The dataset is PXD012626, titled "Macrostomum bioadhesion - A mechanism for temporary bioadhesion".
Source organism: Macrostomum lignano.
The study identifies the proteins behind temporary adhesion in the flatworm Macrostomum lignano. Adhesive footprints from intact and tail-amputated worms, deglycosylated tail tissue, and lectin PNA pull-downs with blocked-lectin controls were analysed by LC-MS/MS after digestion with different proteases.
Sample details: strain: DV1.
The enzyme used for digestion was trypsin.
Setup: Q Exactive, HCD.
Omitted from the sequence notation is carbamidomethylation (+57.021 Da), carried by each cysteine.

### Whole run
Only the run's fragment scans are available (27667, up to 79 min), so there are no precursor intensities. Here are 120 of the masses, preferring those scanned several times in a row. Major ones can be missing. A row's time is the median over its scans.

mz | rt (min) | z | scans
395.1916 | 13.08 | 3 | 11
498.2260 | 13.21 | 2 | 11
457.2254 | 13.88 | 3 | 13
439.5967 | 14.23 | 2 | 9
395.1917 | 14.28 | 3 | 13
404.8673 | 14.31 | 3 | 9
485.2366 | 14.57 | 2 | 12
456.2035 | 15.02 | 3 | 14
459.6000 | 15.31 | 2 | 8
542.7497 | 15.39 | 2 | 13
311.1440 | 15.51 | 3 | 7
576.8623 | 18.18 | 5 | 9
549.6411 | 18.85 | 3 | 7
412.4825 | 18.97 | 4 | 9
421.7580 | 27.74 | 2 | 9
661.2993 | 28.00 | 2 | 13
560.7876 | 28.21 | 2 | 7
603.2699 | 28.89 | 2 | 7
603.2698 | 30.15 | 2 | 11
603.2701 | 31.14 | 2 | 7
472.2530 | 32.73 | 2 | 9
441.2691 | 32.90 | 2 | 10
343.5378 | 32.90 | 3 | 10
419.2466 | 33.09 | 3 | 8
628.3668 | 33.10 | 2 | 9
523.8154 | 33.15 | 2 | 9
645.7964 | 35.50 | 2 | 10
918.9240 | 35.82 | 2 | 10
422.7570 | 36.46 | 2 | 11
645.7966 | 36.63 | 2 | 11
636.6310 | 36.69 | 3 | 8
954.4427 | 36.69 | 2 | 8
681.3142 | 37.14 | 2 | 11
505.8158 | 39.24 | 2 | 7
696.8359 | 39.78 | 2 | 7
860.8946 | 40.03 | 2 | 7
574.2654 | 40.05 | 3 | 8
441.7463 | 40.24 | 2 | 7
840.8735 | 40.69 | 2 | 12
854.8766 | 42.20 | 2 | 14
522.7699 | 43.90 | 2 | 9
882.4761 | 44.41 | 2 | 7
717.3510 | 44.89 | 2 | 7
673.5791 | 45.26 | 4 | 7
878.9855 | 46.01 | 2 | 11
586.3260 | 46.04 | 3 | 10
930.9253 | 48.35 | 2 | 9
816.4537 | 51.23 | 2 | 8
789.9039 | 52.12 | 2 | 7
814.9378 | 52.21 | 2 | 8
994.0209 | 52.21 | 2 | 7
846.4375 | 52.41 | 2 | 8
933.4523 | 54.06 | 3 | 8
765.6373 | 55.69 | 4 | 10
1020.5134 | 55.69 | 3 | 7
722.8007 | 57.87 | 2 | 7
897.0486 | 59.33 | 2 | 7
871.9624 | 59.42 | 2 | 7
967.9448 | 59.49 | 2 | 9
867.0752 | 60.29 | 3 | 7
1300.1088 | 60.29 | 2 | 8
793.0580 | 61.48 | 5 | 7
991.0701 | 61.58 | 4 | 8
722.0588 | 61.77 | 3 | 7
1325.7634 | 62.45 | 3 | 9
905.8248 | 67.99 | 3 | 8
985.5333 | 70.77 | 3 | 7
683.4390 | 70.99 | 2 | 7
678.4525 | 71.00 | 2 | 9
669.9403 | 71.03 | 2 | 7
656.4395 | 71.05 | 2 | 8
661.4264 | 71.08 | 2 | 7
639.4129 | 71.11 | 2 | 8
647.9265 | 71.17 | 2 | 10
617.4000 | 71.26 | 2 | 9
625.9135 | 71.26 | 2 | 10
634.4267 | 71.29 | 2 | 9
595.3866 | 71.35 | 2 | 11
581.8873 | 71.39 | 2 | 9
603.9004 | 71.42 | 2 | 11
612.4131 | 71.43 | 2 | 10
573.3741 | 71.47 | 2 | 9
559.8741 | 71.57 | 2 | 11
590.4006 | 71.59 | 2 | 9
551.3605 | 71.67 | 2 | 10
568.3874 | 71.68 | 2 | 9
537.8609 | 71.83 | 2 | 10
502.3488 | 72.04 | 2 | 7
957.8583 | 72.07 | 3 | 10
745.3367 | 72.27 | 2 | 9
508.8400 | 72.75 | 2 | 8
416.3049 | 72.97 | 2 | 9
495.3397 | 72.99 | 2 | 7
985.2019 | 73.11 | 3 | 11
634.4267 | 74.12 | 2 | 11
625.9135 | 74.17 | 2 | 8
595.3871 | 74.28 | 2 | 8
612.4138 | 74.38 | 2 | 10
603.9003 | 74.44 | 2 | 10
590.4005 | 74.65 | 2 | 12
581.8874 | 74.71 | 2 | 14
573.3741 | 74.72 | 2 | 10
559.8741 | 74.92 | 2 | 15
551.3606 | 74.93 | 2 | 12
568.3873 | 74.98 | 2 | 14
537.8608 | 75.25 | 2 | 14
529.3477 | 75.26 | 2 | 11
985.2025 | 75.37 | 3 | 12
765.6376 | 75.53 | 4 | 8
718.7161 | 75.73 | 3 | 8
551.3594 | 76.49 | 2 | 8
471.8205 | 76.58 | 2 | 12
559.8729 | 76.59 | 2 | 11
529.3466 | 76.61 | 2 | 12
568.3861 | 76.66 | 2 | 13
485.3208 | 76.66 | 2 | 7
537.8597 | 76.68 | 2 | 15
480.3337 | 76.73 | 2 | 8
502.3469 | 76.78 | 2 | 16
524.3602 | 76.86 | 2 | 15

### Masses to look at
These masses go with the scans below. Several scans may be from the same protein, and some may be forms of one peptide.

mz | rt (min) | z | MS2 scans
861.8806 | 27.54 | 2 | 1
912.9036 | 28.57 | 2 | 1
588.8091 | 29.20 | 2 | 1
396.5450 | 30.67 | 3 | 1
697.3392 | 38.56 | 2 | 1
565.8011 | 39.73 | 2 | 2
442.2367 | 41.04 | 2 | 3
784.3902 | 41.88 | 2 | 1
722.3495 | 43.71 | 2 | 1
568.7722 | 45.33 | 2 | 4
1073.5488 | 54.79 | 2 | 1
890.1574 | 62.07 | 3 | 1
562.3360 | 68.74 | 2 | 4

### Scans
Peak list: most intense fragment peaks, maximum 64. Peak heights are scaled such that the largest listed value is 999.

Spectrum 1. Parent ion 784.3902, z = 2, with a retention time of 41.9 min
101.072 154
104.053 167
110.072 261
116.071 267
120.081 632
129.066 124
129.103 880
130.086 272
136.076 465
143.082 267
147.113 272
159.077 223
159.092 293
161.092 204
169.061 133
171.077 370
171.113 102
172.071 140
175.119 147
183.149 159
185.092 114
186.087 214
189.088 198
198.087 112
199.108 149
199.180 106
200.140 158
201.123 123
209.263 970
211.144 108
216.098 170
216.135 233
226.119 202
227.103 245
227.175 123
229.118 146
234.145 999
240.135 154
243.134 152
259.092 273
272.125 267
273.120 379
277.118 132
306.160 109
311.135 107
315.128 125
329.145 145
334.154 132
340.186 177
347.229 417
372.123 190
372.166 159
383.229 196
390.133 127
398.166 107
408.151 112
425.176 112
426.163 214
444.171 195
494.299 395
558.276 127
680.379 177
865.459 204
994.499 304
Ranking: {"STTGNIEGQWFISK": "confident"}
From: Pept_C1 domain-containing protein (A0A1I8IVL0)
Interpreted peaks: 101.072 immonium Q, 120.081 immonium F, 129.103 y1-H2O, 130.086 y1-NH3, 147.113 y1, 159.092 immonium W, 161.092 a2, 171.077 b2-H2O, 189.088 b2, 216.135 y2-H2O, 234.145 y2, 272.125 b3-H2O, 273.120 int. TGN, 315.128 int. EGQ, 329.145 b4-H2O, 347.229 y3, 372.166 int. GQW, 444.171 b5-NH3, 494.299 y4, 680.379 y5, 865.459 y7, 994.499 y8

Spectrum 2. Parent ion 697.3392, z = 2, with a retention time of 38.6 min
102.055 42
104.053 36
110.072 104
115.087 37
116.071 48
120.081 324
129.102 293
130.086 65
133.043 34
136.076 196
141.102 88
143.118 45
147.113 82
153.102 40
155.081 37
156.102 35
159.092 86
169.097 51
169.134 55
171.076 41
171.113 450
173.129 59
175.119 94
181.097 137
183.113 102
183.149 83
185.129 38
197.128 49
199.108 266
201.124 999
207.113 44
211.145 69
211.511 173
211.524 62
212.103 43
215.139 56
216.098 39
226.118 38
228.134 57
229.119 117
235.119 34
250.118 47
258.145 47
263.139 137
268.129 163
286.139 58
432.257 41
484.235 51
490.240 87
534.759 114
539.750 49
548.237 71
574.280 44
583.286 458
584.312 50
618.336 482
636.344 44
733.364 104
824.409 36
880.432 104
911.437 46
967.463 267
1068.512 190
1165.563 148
Ranking: {"DLPTSFDWREK": "confident"}
From: Pept_C1 domain-containing protein (A0A1I8IVL0)
Interpreted peaks: 102.055 immonium E, 120.081 immonium F, 129.102 y1-H2O, 130.086 y1-NH3, 147.113 y1, 159.092 immonium W, 171.113 int. PT-CO, 181.097 int. PT-H2O, 183.149 int. LP-CO, 199.108 int. PT, 201.124 a2, 211.145 int. LP, 229.119 b2, 258.145 y2-H2O, 268.129 int. PTS-H2O, 286.139 int. PTS, 432.257 y3, 484.235 y7 2+, 534.759 y8 2+, 548.237 int. PTSFD, 574.280 y9-H2O 2+, 583.286 y9 2+, 618.336 y4, 733.364 y5, 880.432 y6, 967.463 y7, 1068.512 y8, 1165.563 y9

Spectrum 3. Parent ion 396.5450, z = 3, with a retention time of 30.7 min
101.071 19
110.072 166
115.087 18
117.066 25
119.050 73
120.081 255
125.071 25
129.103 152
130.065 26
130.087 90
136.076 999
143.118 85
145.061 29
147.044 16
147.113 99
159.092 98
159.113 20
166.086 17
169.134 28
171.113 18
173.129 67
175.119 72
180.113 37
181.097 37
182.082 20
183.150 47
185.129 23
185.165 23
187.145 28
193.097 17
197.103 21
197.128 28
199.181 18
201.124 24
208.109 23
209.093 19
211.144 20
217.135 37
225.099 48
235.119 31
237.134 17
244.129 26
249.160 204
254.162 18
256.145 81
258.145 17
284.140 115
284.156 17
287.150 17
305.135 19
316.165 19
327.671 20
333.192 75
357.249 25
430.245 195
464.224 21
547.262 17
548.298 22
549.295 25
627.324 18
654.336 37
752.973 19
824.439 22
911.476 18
Ranking: {"YLSGISHPWK": "confident"}
From: Pept_C1 domain-containing protein (A0A1I8IVL0)
Interpreted peaks: 110.072 immonium H, 117.066 int. SG-CO, 129.103 y1-H2O, 130.087 y1-NH3, 136.076 immonium Y, 143.118 int. GI-CO, 145.061 int. SG, 147.113 y1, 159.092 immonium W, 171.113 int. GI, 173.129 int. LS-CO, 197.103 int. SH-CO, 201.124 int. LS, 225.099 int. SH, 235.119 int. HP, 249.160 a2, 256.145 int. PW-CO, 258.145 int. LSG, 284.140 int. PW, 284.156 y4 2+, 316.165 y2-NH3, 327.671 y5 2+, 333.192 y2, 430.245 y3, 549.295 y4-H2O, 654.336 y5, 824.439 y7, 911.476 y8

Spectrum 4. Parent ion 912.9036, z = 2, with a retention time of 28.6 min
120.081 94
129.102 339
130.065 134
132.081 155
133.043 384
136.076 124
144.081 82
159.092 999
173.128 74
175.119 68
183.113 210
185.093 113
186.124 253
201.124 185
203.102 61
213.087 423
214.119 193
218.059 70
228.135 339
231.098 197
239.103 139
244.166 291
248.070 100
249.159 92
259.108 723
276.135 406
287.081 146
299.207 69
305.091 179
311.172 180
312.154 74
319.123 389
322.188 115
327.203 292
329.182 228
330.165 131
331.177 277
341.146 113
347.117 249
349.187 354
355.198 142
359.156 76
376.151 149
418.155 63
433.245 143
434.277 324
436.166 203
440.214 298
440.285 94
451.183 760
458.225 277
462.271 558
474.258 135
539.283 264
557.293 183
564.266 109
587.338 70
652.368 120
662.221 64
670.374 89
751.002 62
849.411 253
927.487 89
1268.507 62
Ranking: {"GAVTEVKNQGTCGSCWA": "fairly confident"}
From: Pept_C1 domain-containing protein (A0A1I8IVL0)
Interpreted peaks: 133.043 immonium C(cam), 159.092 immonium W, 228.135 b3, 276.135 y2, 287.081 int. CGS-H2O, 305.091 int. CGS, 311.172 b4-H2O, 312.154 int. VTE-H2O, 329.182 b4, 330.165 int. VTE, 418.155 y3-H2O, 436.166 y3, 440.214 b5-H2O, 458.225 b5, 539.283 b6-H2O, 557.293 b6, 927.487 b9, 1268.507 y11

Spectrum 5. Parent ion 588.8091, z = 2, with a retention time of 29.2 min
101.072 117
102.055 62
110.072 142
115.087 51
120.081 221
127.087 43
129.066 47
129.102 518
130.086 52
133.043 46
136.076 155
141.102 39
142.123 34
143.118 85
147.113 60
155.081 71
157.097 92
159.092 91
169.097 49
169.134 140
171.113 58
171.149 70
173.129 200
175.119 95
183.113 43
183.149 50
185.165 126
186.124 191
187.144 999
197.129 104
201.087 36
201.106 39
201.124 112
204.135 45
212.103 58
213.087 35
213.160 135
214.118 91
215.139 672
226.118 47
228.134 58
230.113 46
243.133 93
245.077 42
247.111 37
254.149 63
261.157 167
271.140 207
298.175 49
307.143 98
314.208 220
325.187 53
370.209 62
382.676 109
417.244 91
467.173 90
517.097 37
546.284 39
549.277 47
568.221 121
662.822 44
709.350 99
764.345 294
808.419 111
Ranking: {"TIVVPVTCCK": "confident"}
From: Tetraspanin (BOX15_Mlig020731g1, A0A267EG05)
Interpreted peaks: 129.102 y1-H2O, 130.086 y1-NH3, 133.043 immonium C(cam), 147.113 y1, 187.144 a2, 197.129 b2-H2O, 215.139 b2, 298.175 int. PVT, 307.143 y2, 314.208 b3, 382.676 y6 2+, 467.173 y3, 568.221 y4, 764.345 y6

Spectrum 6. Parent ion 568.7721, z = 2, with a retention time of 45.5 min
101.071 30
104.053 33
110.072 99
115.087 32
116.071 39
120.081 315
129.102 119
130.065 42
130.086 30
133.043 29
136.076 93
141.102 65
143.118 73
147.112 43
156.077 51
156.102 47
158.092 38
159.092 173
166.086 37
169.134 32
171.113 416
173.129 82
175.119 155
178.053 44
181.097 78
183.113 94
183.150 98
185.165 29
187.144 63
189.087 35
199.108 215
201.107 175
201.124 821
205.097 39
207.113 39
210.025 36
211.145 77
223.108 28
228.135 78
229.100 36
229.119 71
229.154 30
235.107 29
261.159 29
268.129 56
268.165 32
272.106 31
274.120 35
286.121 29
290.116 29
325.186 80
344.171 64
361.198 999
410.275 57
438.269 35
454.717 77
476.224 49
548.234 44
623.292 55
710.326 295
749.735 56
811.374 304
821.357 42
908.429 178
Against scan 2, the neutral mass is about 257.13 Da lighter. The peaks in common include that scan's b2. Shifted by that mass: that scan's y3 to 175.119 (y1 here), y4 to 361.198 (y2 here), y5 to 476.224 (y3 here), y6 to 623.292 (y4 here), y7 to 710.326 (y5 here).
Ranking: {"DLPTSFDWR": "confident"}
From: Pept_C1 domain-containing protein (A0A1I8IVL0)
Interpreted peaks: 120.081 immonium F, 158.092 y1-NH3, 159.092 immonium W, 171.113 int. PT-CO, 175.119 y1, 181.097 int. PT-H2O, 183.150 int. LP-CO, 189.087 int. TS, 199.108 int. PT, 201.124 a2, 207.113 int. SF-CO, 211.145 int. LP, 229.119 b2, 235.107 int. SF, 344.171 y2-NH3, 361.198 y2, 454.717 y7 2+, 476.224 y3, 548.234 int. PTSFD, 623.292 y4, 710.326 y5, 811.374 y6, 908.429 y7

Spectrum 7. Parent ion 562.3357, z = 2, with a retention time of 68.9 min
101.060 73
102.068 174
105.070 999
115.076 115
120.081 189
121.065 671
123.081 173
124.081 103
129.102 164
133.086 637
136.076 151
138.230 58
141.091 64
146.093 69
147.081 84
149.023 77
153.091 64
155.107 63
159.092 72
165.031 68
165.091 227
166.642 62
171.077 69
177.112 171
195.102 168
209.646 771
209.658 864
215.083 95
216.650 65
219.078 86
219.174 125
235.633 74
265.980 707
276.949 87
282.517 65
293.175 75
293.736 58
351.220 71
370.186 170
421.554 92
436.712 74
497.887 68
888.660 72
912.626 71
Ranking: no reliable match

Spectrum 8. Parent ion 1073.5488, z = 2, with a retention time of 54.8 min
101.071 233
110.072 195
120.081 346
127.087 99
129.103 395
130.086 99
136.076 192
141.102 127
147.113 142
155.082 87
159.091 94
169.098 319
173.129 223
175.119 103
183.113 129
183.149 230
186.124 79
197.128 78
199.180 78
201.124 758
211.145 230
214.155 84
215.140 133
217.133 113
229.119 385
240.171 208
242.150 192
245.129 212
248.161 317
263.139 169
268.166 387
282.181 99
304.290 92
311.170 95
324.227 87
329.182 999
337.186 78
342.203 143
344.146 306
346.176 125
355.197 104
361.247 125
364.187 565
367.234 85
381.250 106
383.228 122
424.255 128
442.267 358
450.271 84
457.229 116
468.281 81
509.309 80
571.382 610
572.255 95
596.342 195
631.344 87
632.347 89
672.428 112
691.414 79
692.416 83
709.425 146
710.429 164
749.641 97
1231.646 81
Ranking: {"DLLDDLTQSTDGQATPLITK at M+1": "confident"}
From: MACPF domain-containing protein (BOX15_Mlig029702g1, A0A267E523)
Interpreted peaks: 101.071 immonium Q, 129.103 y1-H2O, 130.086 y1-NH3, 147.113 y1, 201.124 a2, 229.119 b2, 248.161 y2, 324.227 int. PLI, 342.203 b3, 344.146 int. LDD, 361.247 y3, 383.228 int. ATPL, 457.229 b4, 571.382 y5, 572.255 b5, 672.428 y6, 1231.646 y12

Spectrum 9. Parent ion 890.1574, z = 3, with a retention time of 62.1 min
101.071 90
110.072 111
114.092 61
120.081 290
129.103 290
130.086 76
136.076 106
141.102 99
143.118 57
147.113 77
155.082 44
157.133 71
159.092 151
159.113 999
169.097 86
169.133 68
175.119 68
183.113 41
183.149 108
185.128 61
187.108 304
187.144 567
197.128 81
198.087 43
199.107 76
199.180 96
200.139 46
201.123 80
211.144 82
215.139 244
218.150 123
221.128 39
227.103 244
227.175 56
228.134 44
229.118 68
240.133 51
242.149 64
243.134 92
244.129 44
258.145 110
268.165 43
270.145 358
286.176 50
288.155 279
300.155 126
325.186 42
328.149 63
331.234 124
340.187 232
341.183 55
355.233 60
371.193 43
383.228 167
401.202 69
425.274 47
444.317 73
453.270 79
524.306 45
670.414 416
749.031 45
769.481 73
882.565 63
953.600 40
Ranking: unknown

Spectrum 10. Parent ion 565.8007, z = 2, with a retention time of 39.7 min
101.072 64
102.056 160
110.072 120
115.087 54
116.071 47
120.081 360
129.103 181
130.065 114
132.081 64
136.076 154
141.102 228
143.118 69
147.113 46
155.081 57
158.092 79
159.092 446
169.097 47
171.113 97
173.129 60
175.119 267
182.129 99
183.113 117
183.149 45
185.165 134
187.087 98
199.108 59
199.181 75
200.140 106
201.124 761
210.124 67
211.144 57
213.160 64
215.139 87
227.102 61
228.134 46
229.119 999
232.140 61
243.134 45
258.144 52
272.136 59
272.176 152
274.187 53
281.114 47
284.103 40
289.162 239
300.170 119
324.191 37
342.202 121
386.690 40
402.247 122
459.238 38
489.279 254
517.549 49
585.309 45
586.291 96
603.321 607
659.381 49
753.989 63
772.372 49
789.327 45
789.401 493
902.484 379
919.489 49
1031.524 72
Ranking: {"VELWNSIGGR": "confident"}
From: MACPF domain-containing protein (BOX15_Mlig029702g1, A0A267E523)
Interpreted peaks: 102.056 immonium E, 143.118 int. IG-CO, 158.092 y1-NH3, 159.092 immonium W, 171.113 int. IG, 175.119 y1, 201.124 a2, 215.139 int. EL-CO, 228.134 int. IGG, 229.119 b2, 232.140 y2, 243.134 int. EL, 258.144 int. SIG, 272.136 y3-NH3, 272.176 int. LW-CO, 289.162 y3, 300.170 int. LW, 324.191 b3-H2O, 342.202 b3, 386.690 y7-NH3 2+, 402.247 y4, 489.279 y5, 585.309 y6-H2O, 586.291 y6-NH3, 603.321 y6, 772.372 y7-NH3, 789.401 y7, 902.484 y8, 1031.524 y9

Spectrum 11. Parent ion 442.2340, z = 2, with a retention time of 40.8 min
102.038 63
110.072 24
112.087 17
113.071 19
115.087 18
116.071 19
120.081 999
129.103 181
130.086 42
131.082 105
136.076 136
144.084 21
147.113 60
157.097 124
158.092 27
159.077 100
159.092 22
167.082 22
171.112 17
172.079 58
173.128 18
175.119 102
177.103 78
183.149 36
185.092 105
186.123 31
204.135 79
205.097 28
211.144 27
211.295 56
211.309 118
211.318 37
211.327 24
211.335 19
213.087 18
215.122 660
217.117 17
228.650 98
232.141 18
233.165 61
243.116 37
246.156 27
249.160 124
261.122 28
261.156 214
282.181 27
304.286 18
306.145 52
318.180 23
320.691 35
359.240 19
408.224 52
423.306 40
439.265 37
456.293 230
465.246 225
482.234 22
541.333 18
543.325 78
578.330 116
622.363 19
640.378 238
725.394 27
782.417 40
Ranking: {"TGFLGFGGK": "fairly confident"}
From: MACPF domain-containing protein (BOX15_Mlig029702g1, A0A267E523)
Interpreted peaks: 120.081 immonium F, 129.103 y1-H2O, 130.086 y1-NH3, 131.082 a2, 147.113 y1, 159.077 b2, 186.123 y2-H2O, 204.135 y2, 261.156 y3, 306.145 b3, 318.180 int. GFL, 408.224 y4, 465.246 y5, 578.330 y6, 725.394 y7, 782.417 y8

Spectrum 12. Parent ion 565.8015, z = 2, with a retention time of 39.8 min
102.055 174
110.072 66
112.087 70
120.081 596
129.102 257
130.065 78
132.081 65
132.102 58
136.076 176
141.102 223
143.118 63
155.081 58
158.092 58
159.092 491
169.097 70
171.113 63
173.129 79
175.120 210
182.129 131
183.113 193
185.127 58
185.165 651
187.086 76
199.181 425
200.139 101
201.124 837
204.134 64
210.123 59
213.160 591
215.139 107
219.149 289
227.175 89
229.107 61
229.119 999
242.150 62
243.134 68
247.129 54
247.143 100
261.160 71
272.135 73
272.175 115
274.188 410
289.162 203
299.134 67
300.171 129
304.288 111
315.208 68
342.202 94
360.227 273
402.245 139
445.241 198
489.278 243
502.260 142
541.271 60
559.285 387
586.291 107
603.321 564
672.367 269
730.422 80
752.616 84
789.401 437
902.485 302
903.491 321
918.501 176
The same precursor as scan 10 and at about the same time. Shared peaks include that scan's b3, y1, y3, y4, y5, y6, y7 and y8.
Ranking: {"VELWNSIGGR": "confident"}
From: MACPF domain-containing protein (BOX15_Mlig029702g1, A0A267E523)
Interpreted peaks: 102.055 immonium E, 112.087 immonium R-NH3, 158.092 y1-NH3, 159.092 immonium W, 175.120 y1, 201.124 a2, 229.119 b2, 272.135 y3-NH3, 289.162 y3, 342.202 b3, 402.245 y4, 489.278 y5, 586.291 y6-NH3, 603.321 y6, 789.401 y7, 902.485 y8, 903.491 y8 isotope
Probably co-isolated: VIFVLGGPGSGK/2 at m/z 565.83, with 204.134 y2, 213.160 b2, 360.227 b3, 445.241 y5, 502.260 y6, 559.285 y7, 672.367 y8, 918.501 y10

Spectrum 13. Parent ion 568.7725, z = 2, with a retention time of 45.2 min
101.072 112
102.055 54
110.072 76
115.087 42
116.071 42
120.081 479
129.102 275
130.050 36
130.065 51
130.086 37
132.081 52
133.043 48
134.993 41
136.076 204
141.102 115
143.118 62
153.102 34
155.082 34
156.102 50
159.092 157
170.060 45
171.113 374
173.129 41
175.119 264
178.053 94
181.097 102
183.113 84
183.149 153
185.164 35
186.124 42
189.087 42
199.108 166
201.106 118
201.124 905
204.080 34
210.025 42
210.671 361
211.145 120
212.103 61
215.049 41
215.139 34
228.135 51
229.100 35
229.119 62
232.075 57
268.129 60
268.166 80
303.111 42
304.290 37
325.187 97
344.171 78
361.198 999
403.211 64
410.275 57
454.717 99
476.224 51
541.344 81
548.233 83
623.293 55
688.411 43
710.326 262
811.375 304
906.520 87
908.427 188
The same precursor as scan 6 and at about the same time. Recurring here: scan 6's y1, y2, y3, y4, y5, y6, y7 and y7 2+.
Ranking: {"DLPTSFDWR": "confident"}
From: Pept_C1 domain-containing protein (A0A1I8IVL0)
Interpreted peaks: 120.081 immonium F, 159.092 immonium W, 171.113 int. PT-CO, 175.119 y1, 181.097 int. PT-H2O, 183.149 int. LP-CO, 189.087 int. TS, 199.108 int. PT, 201.124 a2, 211.145 int. LP, 229.119 b2, 344.171 y2-NH3, 361.198 y2, 454.717 y7 2+, 476.224 y3, 548.233 int. PTSFD, 623.293 y4, 710.326 y5, 811.375 y6, 908.427 y7

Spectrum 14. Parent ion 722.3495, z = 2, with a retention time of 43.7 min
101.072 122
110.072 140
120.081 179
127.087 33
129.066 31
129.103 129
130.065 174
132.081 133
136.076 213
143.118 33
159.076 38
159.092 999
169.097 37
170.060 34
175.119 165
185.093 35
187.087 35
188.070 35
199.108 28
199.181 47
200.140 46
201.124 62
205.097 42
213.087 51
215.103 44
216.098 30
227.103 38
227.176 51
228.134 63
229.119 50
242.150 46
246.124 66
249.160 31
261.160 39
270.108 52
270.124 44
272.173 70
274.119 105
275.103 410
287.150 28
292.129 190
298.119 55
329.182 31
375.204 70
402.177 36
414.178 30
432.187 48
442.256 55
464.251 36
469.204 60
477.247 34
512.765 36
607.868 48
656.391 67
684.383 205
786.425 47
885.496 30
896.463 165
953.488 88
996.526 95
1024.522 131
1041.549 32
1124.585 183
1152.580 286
Ranking: {"VWRLEPDGAQWS": "fairly confident"}
From: Calmodulin (A0A1I8FUU4)
Interpreted peaks: 101.072 immonium Q, 159.092 immonium W, 270.108 int. PDG, 274.119 y2-H2O, 292.129 y2, 402.177 y3-H2O, 442.256 b3, 469.204 int. PDGAQ, 477.247 b8 2+, 512.765 b9 2+, 656.391 a5, 684.383 b5, 896.463 b7, 953.488 b8, 996.526 a9, 1024.522 b9, 1124.585 a10, 1152.580 b10

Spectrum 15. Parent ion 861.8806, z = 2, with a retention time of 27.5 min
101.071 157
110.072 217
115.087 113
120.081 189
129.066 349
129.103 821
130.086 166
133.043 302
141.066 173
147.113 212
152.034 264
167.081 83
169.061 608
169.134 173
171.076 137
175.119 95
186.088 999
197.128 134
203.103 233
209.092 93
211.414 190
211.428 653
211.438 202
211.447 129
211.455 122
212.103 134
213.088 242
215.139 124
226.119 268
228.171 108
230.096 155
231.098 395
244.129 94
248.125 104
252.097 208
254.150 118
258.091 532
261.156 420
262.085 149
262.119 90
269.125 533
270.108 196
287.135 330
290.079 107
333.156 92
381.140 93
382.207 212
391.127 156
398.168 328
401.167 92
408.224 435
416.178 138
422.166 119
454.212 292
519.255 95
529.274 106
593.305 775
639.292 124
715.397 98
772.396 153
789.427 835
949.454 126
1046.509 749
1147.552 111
Ranking: {"GQTECTPCPVGQFNK": "confident"}
From: MACPF domain-containing protein (BOX15_Mlig029702g1, A0A267E523)
Interpreted peaks: 101.071 immonium Q, 120.081 immonium F, 129.103 y1-H2O, 130.086 y1-NH3, 133.043 immonium C(cam), 147.113 y1, 169.061 b2-NH3, 169.134 int. PV-CO, 186.088 b2, 197.128 int. PV, 203.103 int. TE-CO, 213.088 int. TE-H2O, 230.096 int. PC-CO, 231.098 int. TE, 244.129 y2-NH3, 254.150 int. PVG, 258.091 int. PC, 261.156 y2, 262.085 int. CT, 262.119 int. FN, 269.125 b3-H2O, 270.108 b3-NH3, 287.135 b3, 290.079 int. EC, 333.156 int. GQF, 382.207 int. PVGQ, 391.127 int. TEC, 398.168 b4-H2O, 408.224 y3, 416.178 b4, 454.212 int. PCPV, 519.255 y4-NH3, 529.274 int. PVGQF, 593.305 y5, 639.292 int. PCPVGQ, 772.396 y7-NH3, 789.427 y7, 949.454 y8, 1046.509 y9, 1147.552 y10

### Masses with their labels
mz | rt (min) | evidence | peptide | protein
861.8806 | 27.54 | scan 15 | GQTECTPCPVGQFNK | MACPF domain-containing protein (A0A267E523)
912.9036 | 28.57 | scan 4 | GAVTEVKNQGTCGSCWA | Pept_C1 domain-containing protein (A0A1I8IVL0)
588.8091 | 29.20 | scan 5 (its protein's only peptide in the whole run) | TIVVPVTCCK | Tetraspanin (A0A267EG05) (rests on one peptide)
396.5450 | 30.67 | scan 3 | YLSGISHPWK | Pept_C1 domain-containing protein (A0A1I8IVL0)
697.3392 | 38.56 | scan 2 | DLPTSFDWREK | Pept_C1 domain-containing protein (A0A1I8IVL0)
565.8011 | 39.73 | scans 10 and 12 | VELWNSIGGR | MACPF domain-containing protein (A0A267E523)
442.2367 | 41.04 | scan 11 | TGFLGFGGK | MACPF domain-containing protein (A0A267E523)
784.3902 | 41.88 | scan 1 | STTGNIEGQWFISK | Pept_C1 domain-containing protein (A0A1I8IVL0)
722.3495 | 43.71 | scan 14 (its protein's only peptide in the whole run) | VWRLEPDGAQWS | Calmodulin (A0A1I8FUU4) (rests on one peptide)
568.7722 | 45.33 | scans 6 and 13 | DLPTSFDWR | Pept_C1 domain-containing protein (A0A1I8IVL0)
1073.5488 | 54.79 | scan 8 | DLLDDLTQSTDGQATPLITK at M+1 | MACPF domain-containing protein (A0A267E523)
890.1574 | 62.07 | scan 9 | no label | -
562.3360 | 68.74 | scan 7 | likely a PEG-type polymer or detergent, one of a series with steps of C2H4O | -

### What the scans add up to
- Scans 1, 2, 3, 4, 6 and 13: 5 peptides of Pept_C1 domain-containing protein (A0A1I8IVL0). These scans cover residues 952-979, 981-994 and 1094-1103 of its 1166 residues.
- Scans 8, 10, 11, 12 and 15: 4 peptides of MACPF domain-containing protein (BOX15_Mlig029702g1, A0A267E523). These scans cover residues 57-76, 467-475, 1011-1020 and 1126-1140 of its 1548 residues.